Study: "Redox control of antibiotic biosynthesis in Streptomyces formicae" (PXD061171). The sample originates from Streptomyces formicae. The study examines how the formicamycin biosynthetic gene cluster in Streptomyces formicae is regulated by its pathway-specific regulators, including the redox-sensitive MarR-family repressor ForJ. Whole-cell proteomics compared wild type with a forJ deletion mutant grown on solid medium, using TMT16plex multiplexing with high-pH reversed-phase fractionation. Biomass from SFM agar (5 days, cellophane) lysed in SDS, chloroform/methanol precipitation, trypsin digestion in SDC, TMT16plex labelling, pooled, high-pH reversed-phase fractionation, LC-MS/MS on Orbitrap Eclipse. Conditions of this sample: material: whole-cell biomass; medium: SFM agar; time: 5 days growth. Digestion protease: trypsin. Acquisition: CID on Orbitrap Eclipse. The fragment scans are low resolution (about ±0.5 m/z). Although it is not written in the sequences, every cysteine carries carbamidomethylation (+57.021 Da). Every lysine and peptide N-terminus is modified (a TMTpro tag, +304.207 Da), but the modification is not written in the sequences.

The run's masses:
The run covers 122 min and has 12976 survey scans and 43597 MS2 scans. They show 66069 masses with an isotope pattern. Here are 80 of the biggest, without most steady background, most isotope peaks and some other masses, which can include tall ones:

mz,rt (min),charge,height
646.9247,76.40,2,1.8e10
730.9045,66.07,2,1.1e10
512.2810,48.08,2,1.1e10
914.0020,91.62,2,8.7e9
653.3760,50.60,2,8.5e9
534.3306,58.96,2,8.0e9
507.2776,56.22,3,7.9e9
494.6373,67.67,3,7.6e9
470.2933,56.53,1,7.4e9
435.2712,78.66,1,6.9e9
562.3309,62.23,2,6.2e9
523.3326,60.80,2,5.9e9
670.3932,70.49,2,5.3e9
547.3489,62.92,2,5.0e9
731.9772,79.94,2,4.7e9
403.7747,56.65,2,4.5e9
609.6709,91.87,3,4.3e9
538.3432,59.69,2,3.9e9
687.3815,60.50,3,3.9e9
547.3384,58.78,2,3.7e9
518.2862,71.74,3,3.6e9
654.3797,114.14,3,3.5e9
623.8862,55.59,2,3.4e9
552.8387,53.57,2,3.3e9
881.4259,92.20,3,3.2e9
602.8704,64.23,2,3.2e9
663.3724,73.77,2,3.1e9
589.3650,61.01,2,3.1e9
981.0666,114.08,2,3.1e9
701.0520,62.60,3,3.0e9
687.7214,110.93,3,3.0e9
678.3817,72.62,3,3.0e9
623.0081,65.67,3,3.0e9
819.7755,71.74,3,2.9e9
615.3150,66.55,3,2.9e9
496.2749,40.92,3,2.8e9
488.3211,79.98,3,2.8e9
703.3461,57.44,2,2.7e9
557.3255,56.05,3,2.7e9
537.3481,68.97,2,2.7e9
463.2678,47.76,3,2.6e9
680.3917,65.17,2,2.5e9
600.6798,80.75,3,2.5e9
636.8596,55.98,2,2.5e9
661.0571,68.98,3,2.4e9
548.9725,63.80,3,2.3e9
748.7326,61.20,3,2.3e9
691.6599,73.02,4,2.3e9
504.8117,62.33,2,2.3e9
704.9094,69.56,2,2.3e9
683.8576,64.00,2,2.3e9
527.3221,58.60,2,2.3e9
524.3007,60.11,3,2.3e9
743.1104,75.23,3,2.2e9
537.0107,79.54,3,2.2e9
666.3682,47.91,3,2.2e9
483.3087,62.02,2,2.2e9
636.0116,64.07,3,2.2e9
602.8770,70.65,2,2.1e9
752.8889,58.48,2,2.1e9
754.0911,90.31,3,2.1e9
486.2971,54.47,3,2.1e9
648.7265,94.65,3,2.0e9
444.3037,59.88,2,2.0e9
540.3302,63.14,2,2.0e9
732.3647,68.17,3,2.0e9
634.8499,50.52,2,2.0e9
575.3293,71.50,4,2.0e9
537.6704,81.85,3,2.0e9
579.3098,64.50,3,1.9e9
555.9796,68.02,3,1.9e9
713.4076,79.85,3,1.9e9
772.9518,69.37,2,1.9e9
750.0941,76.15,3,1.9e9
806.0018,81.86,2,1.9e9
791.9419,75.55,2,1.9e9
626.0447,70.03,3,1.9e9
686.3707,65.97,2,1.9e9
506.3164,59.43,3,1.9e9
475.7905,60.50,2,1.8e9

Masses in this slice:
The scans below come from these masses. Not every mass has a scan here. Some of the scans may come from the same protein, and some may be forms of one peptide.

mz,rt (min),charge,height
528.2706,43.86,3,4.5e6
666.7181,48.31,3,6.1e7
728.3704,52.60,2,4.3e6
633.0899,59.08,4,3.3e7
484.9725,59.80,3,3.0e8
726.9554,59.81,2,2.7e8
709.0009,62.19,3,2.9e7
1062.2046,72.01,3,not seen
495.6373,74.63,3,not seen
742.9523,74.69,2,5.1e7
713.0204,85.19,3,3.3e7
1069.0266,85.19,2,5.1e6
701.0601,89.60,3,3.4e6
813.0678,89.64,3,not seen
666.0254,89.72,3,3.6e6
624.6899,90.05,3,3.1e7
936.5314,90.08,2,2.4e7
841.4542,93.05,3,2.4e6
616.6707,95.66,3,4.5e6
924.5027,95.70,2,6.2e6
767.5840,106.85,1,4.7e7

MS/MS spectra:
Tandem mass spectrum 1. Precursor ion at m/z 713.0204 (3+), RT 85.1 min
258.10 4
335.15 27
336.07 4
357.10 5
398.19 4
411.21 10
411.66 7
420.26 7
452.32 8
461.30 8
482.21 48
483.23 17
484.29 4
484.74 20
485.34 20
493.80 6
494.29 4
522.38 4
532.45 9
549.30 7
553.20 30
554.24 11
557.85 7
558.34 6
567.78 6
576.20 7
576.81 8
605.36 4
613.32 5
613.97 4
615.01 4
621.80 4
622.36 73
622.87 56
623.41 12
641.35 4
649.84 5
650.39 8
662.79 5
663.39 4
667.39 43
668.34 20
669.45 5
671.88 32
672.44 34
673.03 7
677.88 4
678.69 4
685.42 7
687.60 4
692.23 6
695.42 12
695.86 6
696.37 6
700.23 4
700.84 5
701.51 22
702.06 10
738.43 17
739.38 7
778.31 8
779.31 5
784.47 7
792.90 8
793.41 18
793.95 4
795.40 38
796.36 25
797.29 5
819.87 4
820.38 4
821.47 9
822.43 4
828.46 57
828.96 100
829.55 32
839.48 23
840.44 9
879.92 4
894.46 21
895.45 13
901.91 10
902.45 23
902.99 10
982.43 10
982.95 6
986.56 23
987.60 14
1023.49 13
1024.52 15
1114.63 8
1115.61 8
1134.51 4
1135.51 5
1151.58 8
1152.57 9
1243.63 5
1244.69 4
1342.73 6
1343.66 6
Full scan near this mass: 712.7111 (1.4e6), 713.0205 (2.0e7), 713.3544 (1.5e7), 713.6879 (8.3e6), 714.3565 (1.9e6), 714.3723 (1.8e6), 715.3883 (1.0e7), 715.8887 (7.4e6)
First choice: FTGQTFQEVQNAFCR, confident, 99%
Source protein: Tellurium resistance protein TerD (KY5_1896c, A0A291Q650)
Fragment assignments: 335.15 (y2+), 398.19 (y6++), 452.32 (b1+), 482.21 (y3+), 483.23 (y3+ isotope), 553.20 (y4+), 554.24 (y4+ isotope), 557.85 (b7++), 622.36 (b8++), 649.84 (y10++), 667.39 (y5+), 668.34 (y5+ isotope), 671.88 (b9++), 738.43 (b4+), 739.38 (b4+ isotope), 778.31 (y6-NH3+), 779.31 (y6-NH3+ isotope), 795.40 (y6+), 796.36 (y6+ isotope), 821.47 (b5-H2O+), 828.46 (b12++), 839.48 (b5+), 840.44 (b5+ isotope), 894.46 (y7+), 895.45 (y7+ isotope), 902.45 (b13++), 982.43 (b14++), 986.56 (b6+), 987.60 (b6+ isotope), 1023.49 (y8+), 1114.63 (b7+), 1151.58 (y9+), 1243.63 (b8+), 1244.69 (b8+ isotope), 1342.73 (b9+)

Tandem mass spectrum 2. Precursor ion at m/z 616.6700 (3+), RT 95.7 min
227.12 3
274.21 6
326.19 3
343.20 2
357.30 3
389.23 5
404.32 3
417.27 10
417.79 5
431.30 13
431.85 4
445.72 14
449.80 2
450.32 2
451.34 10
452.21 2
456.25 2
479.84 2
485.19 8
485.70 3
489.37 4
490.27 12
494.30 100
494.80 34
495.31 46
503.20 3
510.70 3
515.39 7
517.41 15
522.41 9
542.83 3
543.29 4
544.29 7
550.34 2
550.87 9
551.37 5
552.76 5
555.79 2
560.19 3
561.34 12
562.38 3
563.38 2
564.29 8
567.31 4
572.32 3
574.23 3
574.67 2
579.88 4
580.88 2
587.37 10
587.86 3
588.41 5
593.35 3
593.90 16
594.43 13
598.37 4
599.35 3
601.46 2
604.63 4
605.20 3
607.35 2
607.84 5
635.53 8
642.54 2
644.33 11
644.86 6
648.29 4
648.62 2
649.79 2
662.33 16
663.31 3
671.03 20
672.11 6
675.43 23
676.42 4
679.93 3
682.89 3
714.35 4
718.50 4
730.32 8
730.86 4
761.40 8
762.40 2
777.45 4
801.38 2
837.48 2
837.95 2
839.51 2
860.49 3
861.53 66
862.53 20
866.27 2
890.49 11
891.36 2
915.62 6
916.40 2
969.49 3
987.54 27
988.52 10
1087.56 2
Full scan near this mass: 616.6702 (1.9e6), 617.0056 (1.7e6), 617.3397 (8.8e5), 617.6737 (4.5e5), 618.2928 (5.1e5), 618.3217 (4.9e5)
First choice: LAWWPEVTATDVR, confident, 99%
Source protein: Uncharacterized protein (KY5_0160c, A0A291Q100)
Fragment assignments: 274.21 (y2+), 389.23 (y3+), 431.30 (b4++), 445.72 (y8++), 489.37 (b2+), 490.27 (y4+), 494.30 (y9++), 543.29 (y5-H2O+), 561.34 (y5+), 562.38 (y5+ isotope), 587.37 (y10++), 593.90 (b7++), 635.53 (b8-H2O++), 644.33 (b8++ or y6-H2O+), 662.33 (y6+), 663.31 (y6+ isotope), 671.03 (b9-H2O++), 675.43 (b3+), 676.42 (b3+ isotope), 761.40 (y7+), 762.40 (y7+ isotope), 861.53 (b4+), 862.53 (b4+ isotope), 890.49 (y8+), 891.36 (y8+ isotope), 987.54 (y9+), 988.52 (y9+ isotope), 1087.56 (b6+)

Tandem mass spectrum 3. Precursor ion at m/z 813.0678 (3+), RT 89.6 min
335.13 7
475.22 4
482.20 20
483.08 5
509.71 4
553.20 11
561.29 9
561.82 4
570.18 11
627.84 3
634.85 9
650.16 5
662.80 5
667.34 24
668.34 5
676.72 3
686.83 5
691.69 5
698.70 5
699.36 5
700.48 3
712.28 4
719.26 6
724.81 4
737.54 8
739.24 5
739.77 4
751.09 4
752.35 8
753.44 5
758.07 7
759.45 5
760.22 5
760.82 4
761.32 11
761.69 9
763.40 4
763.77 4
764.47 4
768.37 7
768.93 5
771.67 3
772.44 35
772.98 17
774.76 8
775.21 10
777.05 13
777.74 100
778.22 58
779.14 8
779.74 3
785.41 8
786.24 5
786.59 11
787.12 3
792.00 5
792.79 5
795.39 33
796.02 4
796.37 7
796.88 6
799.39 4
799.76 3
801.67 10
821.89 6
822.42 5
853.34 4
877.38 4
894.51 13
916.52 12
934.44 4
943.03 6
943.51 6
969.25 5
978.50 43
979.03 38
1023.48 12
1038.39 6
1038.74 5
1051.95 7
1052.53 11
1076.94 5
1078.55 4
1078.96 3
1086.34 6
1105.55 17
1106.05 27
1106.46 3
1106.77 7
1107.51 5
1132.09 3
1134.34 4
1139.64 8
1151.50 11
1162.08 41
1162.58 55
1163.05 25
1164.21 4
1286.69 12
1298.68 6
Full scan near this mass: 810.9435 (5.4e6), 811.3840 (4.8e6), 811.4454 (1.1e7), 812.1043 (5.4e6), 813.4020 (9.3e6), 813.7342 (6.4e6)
Compared with scan 1, the neutral mass is about 300.14 Da heavier. Recurring here: scan 1's y2+, y3+, y4+, y5+, y6+, y7+, y8+ and y9+. Shifted by that mass, divided by the ion's charge: that scan's b1+ to 752.35 (b4+ here), b5+ to 1139.64 (b8+ here), b6+ to 1286.69 (b9+ here), b8++ to 772.44 (b11++ here), b12++ to 978.50 (b15++ here).
First choice: VNSFTGQTFQEVQNAFCR, confident, 99%
Source protein: Tellurium resistance protein TerD (KY5_1896c, A0A291Q650)
Fragment assignments: 335.13 (y2+), 482.20 (y3+), 483.08 (y3+ isotope), 553.20 (y4+), 634.85 (b9-H2O++), 667.34 (y5+), 668.34 (y5+ isotope), 752.35 (b4+), 772.44 (b11++), 795.39 (y6+), 894.51 (y7+), 943.03 (b14++), 978.50 (b15++), 1023.48 (y8+), 1132.09 (b17++), 1139.64 (b8+), 1151.50 (y9+), 1286.69 (b9+), 1298.68 (y10+)

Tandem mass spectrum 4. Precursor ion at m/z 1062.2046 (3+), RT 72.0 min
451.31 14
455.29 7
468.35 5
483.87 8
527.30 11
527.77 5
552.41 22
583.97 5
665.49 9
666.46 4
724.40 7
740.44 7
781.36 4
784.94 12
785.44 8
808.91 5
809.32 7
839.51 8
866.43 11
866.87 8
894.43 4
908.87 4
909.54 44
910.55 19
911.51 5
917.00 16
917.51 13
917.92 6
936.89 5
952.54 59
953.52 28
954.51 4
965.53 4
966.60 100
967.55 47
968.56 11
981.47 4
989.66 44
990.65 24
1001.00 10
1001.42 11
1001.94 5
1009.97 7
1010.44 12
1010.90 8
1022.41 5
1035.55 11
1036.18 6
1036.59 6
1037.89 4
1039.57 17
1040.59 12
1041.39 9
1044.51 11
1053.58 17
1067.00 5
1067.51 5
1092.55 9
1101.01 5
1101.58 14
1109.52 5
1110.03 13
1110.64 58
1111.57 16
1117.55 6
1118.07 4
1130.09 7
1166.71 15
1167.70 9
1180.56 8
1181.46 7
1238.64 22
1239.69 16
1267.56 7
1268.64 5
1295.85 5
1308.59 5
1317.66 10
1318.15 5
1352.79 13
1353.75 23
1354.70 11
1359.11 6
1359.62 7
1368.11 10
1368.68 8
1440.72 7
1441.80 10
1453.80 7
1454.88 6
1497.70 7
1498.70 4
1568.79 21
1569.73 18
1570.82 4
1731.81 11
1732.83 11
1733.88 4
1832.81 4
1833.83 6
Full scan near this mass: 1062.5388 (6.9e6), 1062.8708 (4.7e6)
First choice: YGAQDISAQDSGAYTGEISGPM[+15.9949]LTK, confident, 99%
Source protein: Triosephosphate isomerase (tpiA, A0A291Q5X7)
Fragment assignments: 451.31 (y1+), 455.29 (y5++), 468.35 (b1+), 483.87 (y6++), 527.30 (y7++), 552.41 (y2+), 583.97 (y8++), 665.49 (y3+), 666.46 (y3+ isotope), 724.40 (b4+), 740.44 (b12-H2O++), 784.94 (b13++), 808.91 (y12++), 839.51 (b5+), 866.43 (b14++), 909.54 (y5+), 910.55 (y5+ isotope), 952.54 (b6+), 953.52 (b6+ isotope), 966.60 (y6+), 967.55 (y6+ isotope), 1001.00 (b17-H2O++), 1010.44 (b17++), 1035.55 (y7-H2O+), 1039.57 (b7+), 1040.59 (b7+ isotope), 1053.58 (y7+), 1092.55 (b8-H2O+), 1101.01 (b19-H2O++), 1110.03 (b19++), 1110.64 (b8+), 1111.57 (b8+ isotope), 1166.71 (y8+), 1167.70 (y8+ isotope), 1238.64 (b9+), 1239.69 (b9+ isotope), 1295.85 (y9+), 1352.79 (y10+), 1353.75 (b10+), 1354.70 (b10+ isotope), 1368.11 (b24++), 1440.72 (b11+), 1453.80 (y11+), 1454.88 (y11+ isotope), 1497.70 (b12+), 1498.70 (b12+ isotope), 1568.79 (b13+), 1569.73 (b13+ isotope), 1731.81 (b14+), 1732.83 (b14+ isotope), 1832.81 (b15+)

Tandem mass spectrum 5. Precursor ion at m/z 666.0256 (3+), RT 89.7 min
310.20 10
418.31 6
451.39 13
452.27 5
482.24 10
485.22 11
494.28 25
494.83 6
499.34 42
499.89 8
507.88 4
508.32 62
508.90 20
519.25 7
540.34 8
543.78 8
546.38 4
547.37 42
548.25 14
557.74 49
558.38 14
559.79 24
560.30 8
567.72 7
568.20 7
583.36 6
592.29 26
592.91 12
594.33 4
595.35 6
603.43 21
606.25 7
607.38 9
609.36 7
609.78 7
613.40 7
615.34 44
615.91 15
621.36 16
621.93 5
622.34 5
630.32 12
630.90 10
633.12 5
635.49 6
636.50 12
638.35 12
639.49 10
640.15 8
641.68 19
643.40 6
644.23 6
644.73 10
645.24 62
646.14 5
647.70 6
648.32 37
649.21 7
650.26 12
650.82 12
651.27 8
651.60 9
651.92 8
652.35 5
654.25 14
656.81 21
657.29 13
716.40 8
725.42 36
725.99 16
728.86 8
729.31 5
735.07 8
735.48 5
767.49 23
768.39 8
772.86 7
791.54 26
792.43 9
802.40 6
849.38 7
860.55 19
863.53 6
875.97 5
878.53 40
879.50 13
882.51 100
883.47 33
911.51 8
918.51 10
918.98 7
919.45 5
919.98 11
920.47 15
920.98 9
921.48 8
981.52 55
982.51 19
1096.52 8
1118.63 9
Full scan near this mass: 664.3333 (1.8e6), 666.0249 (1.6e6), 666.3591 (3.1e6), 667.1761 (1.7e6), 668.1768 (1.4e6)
First choice: LEPFSHVDVQFFAR, confident, 99%
Source protein: DNA repair protein RecO (recO, A0A291Q831)
Fragment assignments: 418.31 (b1+), 508.32 (b6++), 540.34 (y4+), 547.37 (b2+), 548.25 (b2+ isotope), 557.74 (b7++), 559.79 (y9++), 603.43 (y10++), 615.34 (b8++), 725.42 (y12++), 728.86 (b10++), 767.49 (y6+), 768.39 (y6+ isotope), 791.54 (b4+), 792.43 (b4+ isotope), 860.55 (b5-H2O+), 875.97 (b12++), 878.53 (b5+), 879.50 (b5+ isotope), 882.51 (y7+), 883.47 (y7+ isotope), 911.51 (b13++), 981.52 (y8+), 982.51 (y8+ isotope), 1118.63 (y9+)

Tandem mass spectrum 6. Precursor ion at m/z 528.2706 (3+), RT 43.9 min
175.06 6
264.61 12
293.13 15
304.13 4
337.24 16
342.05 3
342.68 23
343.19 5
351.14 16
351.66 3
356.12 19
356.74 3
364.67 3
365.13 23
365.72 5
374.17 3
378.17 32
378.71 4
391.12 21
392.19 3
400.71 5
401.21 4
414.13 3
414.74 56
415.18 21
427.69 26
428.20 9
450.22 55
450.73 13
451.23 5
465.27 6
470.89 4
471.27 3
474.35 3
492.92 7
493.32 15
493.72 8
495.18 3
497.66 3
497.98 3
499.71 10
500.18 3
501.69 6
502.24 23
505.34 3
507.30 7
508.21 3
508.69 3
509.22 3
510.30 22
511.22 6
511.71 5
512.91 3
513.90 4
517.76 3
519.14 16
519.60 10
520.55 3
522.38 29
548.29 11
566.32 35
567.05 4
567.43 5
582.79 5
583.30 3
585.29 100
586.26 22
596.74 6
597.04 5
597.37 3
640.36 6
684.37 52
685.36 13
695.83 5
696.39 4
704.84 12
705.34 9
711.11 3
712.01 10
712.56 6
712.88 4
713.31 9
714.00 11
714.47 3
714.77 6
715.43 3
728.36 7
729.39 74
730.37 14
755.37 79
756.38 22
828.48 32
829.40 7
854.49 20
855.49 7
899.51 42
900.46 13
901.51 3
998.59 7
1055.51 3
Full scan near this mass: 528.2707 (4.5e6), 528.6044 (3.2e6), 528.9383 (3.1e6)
First choice: CTYVAVGHSER, confident, 99%
Source protein: Triosephosphate isomerase (tpiA, A0A291Q5X7)
Fragment assignments: 175.06 (y1+), 264.61 (y4++), 293.13 (y5++), 304.13 (y2+), 342.68 (y6++), 378.17 (y7++), 391.12 (y3+), 392.19 (y3+ isotope), 414.74 (b4++), 427.69 (y8++), 450.22 (b5++), 465.27 (b1+), 499.71 (b6++), 510.30 (y4-H2O+), 522.38 (precursor-H2O+++), 548.29 (b2-H2O+), 566.32 (b2+), 585.29 (y5+), 586.26 (y5+ isotope), 640.36 (b9++), 684.37 (y6+), 685.36 (y6+ isotope), 704.84 (b10++), 729.39 (b3+), 730.37 (b3+ isotope), 755.37 (y7+), 756.38 (y7+ isotope), 828.48 (b4+), 829.40 (b4+ isotope), 854.49 (y8+), 855.49 (y8+ isotope), 899.51 (b5+), 900.46 (b5+ isotope), 998.59 (b6+), 1055.51 (b7+)

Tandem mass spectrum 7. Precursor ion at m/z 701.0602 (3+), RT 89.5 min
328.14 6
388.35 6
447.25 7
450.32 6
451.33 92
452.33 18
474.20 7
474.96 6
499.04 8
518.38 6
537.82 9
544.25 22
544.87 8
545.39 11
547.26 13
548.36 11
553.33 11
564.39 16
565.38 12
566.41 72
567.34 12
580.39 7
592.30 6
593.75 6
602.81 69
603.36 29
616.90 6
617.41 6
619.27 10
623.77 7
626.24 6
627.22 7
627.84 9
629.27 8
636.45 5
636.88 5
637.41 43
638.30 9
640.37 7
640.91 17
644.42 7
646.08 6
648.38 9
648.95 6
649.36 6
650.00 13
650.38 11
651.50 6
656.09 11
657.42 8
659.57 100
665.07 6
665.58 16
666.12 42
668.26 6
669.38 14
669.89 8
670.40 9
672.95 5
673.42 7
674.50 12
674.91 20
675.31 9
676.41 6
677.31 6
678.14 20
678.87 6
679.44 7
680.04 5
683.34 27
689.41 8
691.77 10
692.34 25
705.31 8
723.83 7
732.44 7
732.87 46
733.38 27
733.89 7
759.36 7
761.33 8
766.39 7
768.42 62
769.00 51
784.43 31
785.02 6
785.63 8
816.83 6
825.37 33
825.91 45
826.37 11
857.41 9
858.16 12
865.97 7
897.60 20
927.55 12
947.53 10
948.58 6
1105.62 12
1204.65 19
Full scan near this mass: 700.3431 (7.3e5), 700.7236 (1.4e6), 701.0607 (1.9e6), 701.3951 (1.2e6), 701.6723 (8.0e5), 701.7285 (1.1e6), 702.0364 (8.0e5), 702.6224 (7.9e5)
First choice: EVDLDASAVLFADK, confident, 99%
Source protein: Tellurium resistance protein TerD (KY5_1896c, A0A291Q650)
Fragment assignments: 451.33 (y1+), 452.33 (y1+ isotope), 544.25 (b8-H2O++), 553.33 (b8++), 566.41 (y2+), 567.34 (y2+ isotope), 602.81 (b9++), 637.41 (y3+), 638.30 (y3+ isotope), 648.38 (b3+), 650.38 (b10-H2O++), 659.57 (b10++), 732.87 (b11++), 761.33 (b4+), 768.42 (b12++), 784.43 (y4+), 785.02 (y12++), 825.91 (b13++), 897.60 (y5+), 947.53 (b6+), 948.58 (b6+ isotope), 1105.62 (b8+), 1204.65 (b9+)

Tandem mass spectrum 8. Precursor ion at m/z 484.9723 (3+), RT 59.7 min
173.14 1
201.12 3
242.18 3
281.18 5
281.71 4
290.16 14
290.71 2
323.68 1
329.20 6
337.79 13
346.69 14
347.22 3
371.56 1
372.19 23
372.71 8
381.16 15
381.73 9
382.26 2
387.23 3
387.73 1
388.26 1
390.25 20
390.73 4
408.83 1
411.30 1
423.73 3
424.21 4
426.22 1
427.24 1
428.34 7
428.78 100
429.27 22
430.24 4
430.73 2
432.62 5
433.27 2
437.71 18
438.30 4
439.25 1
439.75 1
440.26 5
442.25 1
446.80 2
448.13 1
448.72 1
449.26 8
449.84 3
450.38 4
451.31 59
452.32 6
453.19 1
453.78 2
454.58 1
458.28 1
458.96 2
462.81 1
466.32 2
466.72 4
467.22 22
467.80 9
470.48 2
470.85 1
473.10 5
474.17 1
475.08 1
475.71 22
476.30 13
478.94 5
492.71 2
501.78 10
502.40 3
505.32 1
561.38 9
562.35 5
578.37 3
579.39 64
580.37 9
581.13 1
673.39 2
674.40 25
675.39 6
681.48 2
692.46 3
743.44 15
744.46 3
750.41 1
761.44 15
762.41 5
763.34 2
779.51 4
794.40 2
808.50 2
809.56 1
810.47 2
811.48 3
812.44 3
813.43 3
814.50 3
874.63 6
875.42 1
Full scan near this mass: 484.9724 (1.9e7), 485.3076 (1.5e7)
First choice: GQAISLQK, confident, 99%
Source protein: Tellurium resistance protein TerD (KY5_1896c, A0A291Q650)
Fragment assignments: 290.16 (y2++), 337.79 (b4++), 346.69 (y3++), 372.19 (b5-H2O++), 381.16 (b5++ or y4-H2O++), 390.25 (y4++), 428.78 (b6-H2O++), 433.27 (y1-H2O+), 437.71 (b6++ or y5-H2O++), 451.31 (y1+), 452.32 (y1+ isotope), 501.78 (b7++), 561.38 (b3+ or y2-H2O+), 579.39 (y2+), 580.37 (y2+ isotope), 674.40 (b4+), 692.46 (y3+), 743.44 (b5-H2O+), 761.44 (b5+), 779.51 (y4+)

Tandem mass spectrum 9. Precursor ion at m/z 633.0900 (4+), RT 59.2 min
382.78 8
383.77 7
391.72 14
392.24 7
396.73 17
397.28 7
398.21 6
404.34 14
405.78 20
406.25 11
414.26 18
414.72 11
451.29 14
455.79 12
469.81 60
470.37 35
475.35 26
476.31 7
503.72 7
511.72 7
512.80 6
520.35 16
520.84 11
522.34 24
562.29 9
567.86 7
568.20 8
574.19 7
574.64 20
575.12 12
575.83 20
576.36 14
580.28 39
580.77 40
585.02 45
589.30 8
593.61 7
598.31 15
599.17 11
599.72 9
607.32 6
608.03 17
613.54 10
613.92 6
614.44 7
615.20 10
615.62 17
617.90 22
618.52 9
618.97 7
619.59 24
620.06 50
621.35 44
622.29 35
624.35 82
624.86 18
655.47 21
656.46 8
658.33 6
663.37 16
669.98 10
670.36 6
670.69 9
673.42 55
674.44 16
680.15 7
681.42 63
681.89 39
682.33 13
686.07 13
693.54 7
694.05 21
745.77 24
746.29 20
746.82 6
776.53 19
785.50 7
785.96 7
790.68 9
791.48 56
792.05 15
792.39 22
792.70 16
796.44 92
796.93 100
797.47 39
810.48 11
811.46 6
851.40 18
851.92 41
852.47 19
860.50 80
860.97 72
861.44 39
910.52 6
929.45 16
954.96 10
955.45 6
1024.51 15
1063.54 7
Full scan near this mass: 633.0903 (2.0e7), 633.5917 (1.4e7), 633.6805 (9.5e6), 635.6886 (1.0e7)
First choice: VAPTHQTEPSRDDGLVAIYR, confident, 99%
Source protein: Type II/IV secretion system ATP hydrolase TadA/VirB11/CpaF, TadA subfamily (KY5_5140, A0A291QF25)
Fragment assignments: 404.34 (b1+), 405.78 (b5++), 451.29 (y3+), 469.81 (b6++), 475.35 (b2+), 476.31 (b2+ isotope), 520.35 (b7++), 522.34 (y4+), 585.02 (b8++), 589.30 (y10++), 621.35 (y5+), 673.42 (b4+), 674.44 (b4+ isotope), 681.42 (y12++), 791.48 (y7+), 796.44 (y14++), 810.48 (b5+), 811.46 (b5+ isotope), 860.50 (y15++), 910.52 (a6+), 929.45 (y16++), 954.96 (b15++), 1063.54 (y19++)

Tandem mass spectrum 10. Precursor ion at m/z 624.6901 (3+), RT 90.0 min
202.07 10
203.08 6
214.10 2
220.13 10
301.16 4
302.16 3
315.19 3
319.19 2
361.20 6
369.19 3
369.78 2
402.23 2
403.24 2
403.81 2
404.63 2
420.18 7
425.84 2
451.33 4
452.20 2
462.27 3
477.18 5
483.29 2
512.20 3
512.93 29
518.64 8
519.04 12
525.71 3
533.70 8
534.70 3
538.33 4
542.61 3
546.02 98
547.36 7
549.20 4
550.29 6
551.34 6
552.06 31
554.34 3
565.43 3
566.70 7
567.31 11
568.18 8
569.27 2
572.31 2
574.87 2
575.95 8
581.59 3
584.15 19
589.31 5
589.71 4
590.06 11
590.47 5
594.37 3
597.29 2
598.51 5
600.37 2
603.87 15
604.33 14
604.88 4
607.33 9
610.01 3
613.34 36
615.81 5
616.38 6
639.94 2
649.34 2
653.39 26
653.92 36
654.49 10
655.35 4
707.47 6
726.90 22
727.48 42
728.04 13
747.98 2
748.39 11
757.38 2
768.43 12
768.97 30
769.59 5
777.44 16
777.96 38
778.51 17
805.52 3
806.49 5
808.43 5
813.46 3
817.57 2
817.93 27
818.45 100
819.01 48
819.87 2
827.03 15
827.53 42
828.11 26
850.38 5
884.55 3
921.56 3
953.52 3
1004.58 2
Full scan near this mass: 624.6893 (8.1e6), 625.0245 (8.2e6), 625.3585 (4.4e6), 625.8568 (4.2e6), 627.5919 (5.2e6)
First choice: VPVHIDQIVFTVNS, confident, 99%
Source protein: Tellurium resistance protein TerD (KY5_1896c, A0A291Q650)
Fragment assignments: 202.07 (y2-H2O+), 220.13 (y2+), 319.19 (y3+), 420.18 (y4+), 567.31 (y5+), 600.37 (b3+), 603.87 (b8++), 653.39 (b9++), 726.90 (b10++), 768.43 (b11-H2O++), 777.44 (b11++), 817.93 (b12-H2O++), 827.03 (b12++)

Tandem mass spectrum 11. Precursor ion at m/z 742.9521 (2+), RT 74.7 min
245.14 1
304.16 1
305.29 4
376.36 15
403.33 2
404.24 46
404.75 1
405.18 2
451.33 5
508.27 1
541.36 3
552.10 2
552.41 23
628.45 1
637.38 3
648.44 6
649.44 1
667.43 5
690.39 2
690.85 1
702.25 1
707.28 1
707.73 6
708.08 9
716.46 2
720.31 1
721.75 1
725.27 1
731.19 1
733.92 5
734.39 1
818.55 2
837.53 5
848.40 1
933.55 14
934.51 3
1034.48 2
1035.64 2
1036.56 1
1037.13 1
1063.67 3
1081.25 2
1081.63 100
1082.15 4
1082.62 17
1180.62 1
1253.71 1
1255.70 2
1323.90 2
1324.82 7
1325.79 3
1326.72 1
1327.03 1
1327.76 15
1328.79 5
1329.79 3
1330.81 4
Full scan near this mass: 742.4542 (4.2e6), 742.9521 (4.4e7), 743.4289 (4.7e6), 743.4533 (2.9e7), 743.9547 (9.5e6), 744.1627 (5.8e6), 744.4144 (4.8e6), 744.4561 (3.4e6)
First choice: VPFVADTK, probable, 95%
Source protein: Putative aminotransferase (KY5_6710c, A0A291QJI4)
Fragment assignments: 376.36 (a1+), 404.24 (b1+), 451.33 (y1+), 541.36 (y7++), 552.41 (y2+), 648.44 (b3+), 667.43 (y3+), 733.92 (precursor-H2O++), 818.55 (b5+), 837.53 (y5+), 933.55 (b6+), 934.51 (b6+ isotope), 1063.67 (y7-H2O+), 1081.63 (y7+)

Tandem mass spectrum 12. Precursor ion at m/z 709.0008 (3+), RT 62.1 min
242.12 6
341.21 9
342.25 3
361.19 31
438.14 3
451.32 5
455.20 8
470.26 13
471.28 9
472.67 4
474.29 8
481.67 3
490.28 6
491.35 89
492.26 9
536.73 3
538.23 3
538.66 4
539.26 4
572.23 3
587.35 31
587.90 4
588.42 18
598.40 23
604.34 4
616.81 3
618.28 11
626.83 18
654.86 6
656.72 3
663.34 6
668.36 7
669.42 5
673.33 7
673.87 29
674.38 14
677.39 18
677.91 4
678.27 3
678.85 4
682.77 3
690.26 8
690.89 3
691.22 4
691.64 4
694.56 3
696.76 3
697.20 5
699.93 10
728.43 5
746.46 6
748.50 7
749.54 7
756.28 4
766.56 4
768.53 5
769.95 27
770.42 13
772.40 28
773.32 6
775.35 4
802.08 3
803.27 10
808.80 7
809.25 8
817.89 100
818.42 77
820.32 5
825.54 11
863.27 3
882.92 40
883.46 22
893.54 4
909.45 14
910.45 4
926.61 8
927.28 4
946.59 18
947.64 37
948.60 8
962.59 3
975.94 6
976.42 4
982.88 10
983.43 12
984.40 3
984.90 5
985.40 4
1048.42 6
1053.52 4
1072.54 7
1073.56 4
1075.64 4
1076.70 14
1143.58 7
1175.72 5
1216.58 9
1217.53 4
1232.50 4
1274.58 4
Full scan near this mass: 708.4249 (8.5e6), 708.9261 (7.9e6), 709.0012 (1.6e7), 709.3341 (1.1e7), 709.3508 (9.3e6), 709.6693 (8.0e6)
First choice: ADPGTFCYHGQPEWR, confident, 99%
Source protein: Uncharacterized protein (KY5_0160c, A0A291Q100)
Fragment assignments: 361.19 (y2+), 490.28 (y3+), 491.35 (b2+), 492.26 (b2+ isotope), 587.35 (y4+), 616.81 (y9++), 677.39 (b9++), 690.26 (y10++), 728.43 (b5-H2O+), 746.46 (b5+), 772.40 (y6+), 773.32 (y6+ isotope), 817.89 (y13++), 882.92 (b13++), 893.54 (b6+), 909.45 (y7+), 910.45 (y7+ isotope), 975.94 (b14++), 1053.52 (b7+), 1072.54 (y8+), 1073.56 (y8+ isotope), 1216.58 (b8+), 1217.53 (b8+ isotope), 1232.50 (y9+)

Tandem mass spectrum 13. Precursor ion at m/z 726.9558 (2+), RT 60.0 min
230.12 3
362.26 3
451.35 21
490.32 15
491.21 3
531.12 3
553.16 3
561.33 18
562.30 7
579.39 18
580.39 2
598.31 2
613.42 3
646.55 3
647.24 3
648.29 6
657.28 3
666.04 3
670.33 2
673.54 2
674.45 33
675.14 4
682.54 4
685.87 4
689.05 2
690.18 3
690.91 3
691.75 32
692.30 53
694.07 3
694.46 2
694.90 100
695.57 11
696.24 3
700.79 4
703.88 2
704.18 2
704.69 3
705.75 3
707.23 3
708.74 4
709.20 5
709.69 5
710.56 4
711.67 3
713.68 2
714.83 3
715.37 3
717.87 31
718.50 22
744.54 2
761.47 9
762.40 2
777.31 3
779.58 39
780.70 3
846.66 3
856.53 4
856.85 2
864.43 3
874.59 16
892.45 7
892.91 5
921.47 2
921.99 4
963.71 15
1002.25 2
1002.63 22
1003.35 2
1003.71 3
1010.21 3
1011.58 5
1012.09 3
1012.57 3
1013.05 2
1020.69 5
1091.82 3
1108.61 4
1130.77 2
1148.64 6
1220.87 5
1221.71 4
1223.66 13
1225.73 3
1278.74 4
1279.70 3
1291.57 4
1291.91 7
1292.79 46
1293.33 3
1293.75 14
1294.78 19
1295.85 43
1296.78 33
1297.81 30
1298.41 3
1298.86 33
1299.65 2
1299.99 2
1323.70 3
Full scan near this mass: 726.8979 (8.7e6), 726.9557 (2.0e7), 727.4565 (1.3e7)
The same neutral mass as scan 8, at another charge and at about the same time. Shared peaks include scan 8's b4+, b5+, y1+, y2+, y3+ and y4+.
First choice: GQAISLQK, confident, 99%
Source protein: Tellurium resistance protein TerD (KY5_1896c, A0A291Q650)
Fragment assignments: 362.26 (b1+), 451.35 (y1+), 490.32 (b2+), 491.21 (b2+ isotope), 561.33 (b3+), 579.39 (y2+), 580.39 (y2+ isotope), 674.45 (b4+), 692.30 (y3+), 717.87 (precursor-H2O++), 744.54 (b5-NH3+), 761.47 (b5+), 779.58 (y4+), 780.70 (y4+ isotope), 856.53 (b6-H2O+), 874.59 (b6+), 963.71 (y6+), 1002.63 (b7+)

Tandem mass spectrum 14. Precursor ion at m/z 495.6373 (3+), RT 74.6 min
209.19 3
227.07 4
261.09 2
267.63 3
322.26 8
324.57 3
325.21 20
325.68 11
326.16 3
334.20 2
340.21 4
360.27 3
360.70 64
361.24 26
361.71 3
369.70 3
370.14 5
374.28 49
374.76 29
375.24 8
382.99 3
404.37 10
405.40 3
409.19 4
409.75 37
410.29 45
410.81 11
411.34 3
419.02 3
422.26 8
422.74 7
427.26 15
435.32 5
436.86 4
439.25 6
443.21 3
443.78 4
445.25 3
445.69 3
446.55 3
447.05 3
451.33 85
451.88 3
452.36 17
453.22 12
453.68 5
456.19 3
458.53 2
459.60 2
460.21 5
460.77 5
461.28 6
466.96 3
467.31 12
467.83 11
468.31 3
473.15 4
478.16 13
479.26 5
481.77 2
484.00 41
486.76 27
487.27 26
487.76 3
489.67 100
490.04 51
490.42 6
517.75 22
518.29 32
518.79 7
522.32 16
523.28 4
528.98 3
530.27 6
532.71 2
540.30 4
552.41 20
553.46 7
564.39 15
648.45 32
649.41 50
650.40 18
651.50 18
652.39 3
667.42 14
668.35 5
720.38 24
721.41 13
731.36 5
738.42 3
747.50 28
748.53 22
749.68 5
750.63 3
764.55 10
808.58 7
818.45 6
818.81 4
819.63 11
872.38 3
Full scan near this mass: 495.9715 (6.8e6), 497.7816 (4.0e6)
Same neutral mass as scan 11, at another charge and at about the same time. The peaks in common include scan 11's b1+, b3+, b5+, y1+, y2+ and y3+.
First choice: VPFVADTK, confident, 99%
Source protein: Putative aminotransferase (KY5_6710c, A0A291QJI4)
Fragment assignments: 374.28 (b4++), 404.37 (b1+), 405.40 (b1+ isotope), 409.75 (b5++), 451.33 (y1+), 467.31 (b6++), 489.67 (precursor-H2O+++), 518.29 (b7++), 552.41 (y2+), 553.46 (y2+ isotope), 648.45 (b3+), 667.42 (y3+), 668.35 (y3+ isotope), 738.42 (y4+), 747.50 (b4+), 818.45 (b5+)

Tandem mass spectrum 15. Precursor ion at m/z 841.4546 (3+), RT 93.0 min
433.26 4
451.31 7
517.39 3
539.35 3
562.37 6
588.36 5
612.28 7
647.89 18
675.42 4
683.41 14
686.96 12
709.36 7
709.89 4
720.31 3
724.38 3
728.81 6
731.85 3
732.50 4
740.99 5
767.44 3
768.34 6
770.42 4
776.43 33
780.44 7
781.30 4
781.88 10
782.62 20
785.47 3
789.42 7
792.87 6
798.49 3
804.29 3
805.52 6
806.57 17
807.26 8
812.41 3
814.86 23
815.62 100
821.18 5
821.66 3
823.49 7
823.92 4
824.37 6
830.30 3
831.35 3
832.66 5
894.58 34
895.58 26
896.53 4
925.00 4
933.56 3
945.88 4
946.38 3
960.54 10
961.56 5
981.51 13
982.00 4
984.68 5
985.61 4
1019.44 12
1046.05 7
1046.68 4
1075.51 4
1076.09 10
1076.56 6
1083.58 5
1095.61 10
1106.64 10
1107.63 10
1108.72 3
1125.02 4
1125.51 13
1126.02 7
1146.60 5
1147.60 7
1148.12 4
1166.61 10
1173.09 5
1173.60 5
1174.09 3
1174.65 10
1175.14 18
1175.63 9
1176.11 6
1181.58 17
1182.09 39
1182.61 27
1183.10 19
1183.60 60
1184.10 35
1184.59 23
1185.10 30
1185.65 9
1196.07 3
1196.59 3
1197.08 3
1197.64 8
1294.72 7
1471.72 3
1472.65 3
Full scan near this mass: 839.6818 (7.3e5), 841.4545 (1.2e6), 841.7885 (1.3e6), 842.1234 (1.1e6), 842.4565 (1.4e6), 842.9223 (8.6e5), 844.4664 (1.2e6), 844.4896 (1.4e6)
First choice: QELGVEWNRPDGGFFLVVR, confident, 99%
Source protein: Putative aminotransferase (KY5_6710c, A0A291QJI4)
Fragment assignments: 433.26 (b1+), 562.37 (b2+), 675.42 (b3+), 732.50 (b4+), 780.44 (y6+), 781.30 (y6+ isotope), 781.88 (y13++), 814.86 (b11++), 831.35 (b5+), 894.58 (y8+), 960.54 (b6+), 961.56 (b6+ isotope), 981.51 (y17++), 1019.44 (b15++), 1106.64 (y10+), 1125.51 (b17++), 1146.60 (b7+), 1174.65 (b18++)

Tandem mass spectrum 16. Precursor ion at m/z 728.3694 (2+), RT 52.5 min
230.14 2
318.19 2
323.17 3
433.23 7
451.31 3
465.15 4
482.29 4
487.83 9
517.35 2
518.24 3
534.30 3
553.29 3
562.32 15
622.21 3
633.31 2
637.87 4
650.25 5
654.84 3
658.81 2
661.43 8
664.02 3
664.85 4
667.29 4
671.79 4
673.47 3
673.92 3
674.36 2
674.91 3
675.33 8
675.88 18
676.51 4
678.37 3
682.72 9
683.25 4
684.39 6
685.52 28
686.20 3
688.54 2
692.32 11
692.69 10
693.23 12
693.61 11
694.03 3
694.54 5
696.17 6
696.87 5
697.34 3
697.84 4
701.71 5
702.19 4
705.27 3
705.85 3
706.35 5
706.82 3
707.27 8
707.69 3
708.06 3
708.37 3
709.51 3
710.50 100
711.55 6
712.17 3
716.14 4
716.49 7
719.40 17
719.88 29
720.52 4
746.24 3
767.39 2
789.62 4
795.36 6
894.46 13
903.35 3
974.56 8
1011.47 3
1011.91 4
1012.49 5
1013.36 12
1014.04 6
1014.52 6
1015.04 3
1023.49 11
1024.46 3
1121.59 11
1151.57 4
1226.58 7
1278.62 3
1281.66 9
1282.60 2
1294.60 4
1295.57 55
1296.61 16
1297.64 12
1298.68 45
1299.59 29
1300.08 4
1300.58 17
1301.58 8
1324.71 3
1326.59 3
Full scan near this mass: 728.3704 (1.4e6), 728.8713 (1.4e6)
Relative to scan 1, this peptide measures about 681.32 Da lighter. The peaks in common include scan 1's y3+, y4+, y5+, y6+, y7+ and y8+. Shifted by that mass: that scan's b7+ to 433.23 (b1+ here), b8+ to 562.32 (b2+ here), b9+ to 661.43 (b3+ here).
First choice: QEVQNAFCR, confident, 99%
Source protein: Tellurium resistance protein TerD (KY5_1896c, A0A291Q650)
Fragment assignments: 318.19 (y2-NH3+), 433.23 (b1+), 482.29 (y3+), 534.30 (a2+), 553.29 (y4+), 562.32 (b2+), 661.43 (b3+), 667.29 (y5+), 719.40 (precursor-H2O++), 789.62 (b4+), 795.36 (y6+), 894.46 (y7+), 974.56 (b6+), 1023.49 (y8+), 1024.46 (y8+ isotope), 1121.59 (b7+), 1281.66 (b8+), 1282.60 (b8+ isotope)

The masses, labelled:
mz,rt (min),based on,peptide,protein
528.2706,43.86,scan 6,CTYVAVGHSER,tpiA
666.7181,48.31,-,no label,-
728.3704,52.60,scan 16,QEVQNAFCR,Tellurium resistance protein TerD (A0A291Q650)
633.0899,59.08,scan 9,VAPTHQTEPSRDDGLVAIYR,"Type II/IV secretion system ATP hydrolase TadA/VirB11/CpaF, TadA subfamily (A0A291QF25)"
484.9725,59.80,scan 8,GQAISLQK,Tellurium resistance protein TerD (A0A291Q650)
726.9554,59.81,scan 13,GQAISLQK,Tellurium resistance protein TerD (A0A291Q650)
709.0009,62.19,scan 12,ADPGTFCYHGQPEWR,Uncharacterized protein (A0A291Q100)
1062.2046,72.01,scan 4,YGAQDISAQDSGAYTGEISGPM[+15.9949]LTK,tpiA
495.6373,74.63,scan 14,VPFVADTK,Putative aminotransferase (A0A291QJI4)
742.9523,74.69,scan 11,VPFVADTK,Putative aminotransferase (A0A291QJI4)
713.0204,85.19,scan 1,FTGQTFQEVQNAFCR,Tellurium resistance protein TerD (A0A291Q650)
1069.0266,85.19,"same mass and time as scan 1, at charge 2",FTGQTFQEVQNAFCR,Tellurium resistance protein TerD (A0A291Q650)
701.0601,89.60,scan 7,EVDLDASAVLFADK,Tellurium resistance protein TerD (A0A291Q650)
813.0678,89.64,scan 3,VNSFTGQTFQEVQNAFCR,Tellurium resistance protein TerD (A0A291Q650)
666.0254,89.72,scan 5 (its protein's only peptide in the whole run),LEPFSHVDVQFFAR,recO (rests on one peptide)
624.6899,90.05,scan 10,VPVHIDQIVFTVNS,Tellurium resistance protein TerD (A0A291Q650)
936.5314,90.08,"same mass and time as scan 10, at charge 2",VPVHIDQIVFTVNS,Tellurium resistance protein TerD (A0A291Q650)
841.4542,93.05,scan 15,QELGVEWNRPDGGFFLVVR,Putative aminotransferase (A0A291QJI4)
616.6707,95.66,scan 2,LAWWPEVTATDVR,Uncharacterized protein (A0A291Q100)
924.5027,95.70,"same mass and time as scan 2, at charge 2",LAWWPEVTATDVR,Uncharacterized protein (A0A291Q100)
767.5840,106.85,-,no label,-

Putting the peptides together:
- Scans 1, 3, 7, 8, 10, 13 and 16: 6 peptides of Tellurium resistance protein TerD (KY5_1896c, A0A291Q650). These scans cover residues 8-15, 45-58 and 103-131 of its 192 residues.
- Scans 2 and 12: 2 peptides of Uncharacterized protein (KY5_0160c, A0A291Q100). These scans cover residues 368-380 and 460-474 of its 653 residues.
- Scans 4 and 6: 2 peptides of Triosephosphate isomerase (tpiA, A0A291Q5X7). These scans cover residues 70-94 and 97-107 of its 261 residues.
- Scans 11, 14 and 15: 2 peptides of Putative aminotransferase (KY5_6710c, A0A291QJI4). These scans cover residues 360-386 of its 447 residues.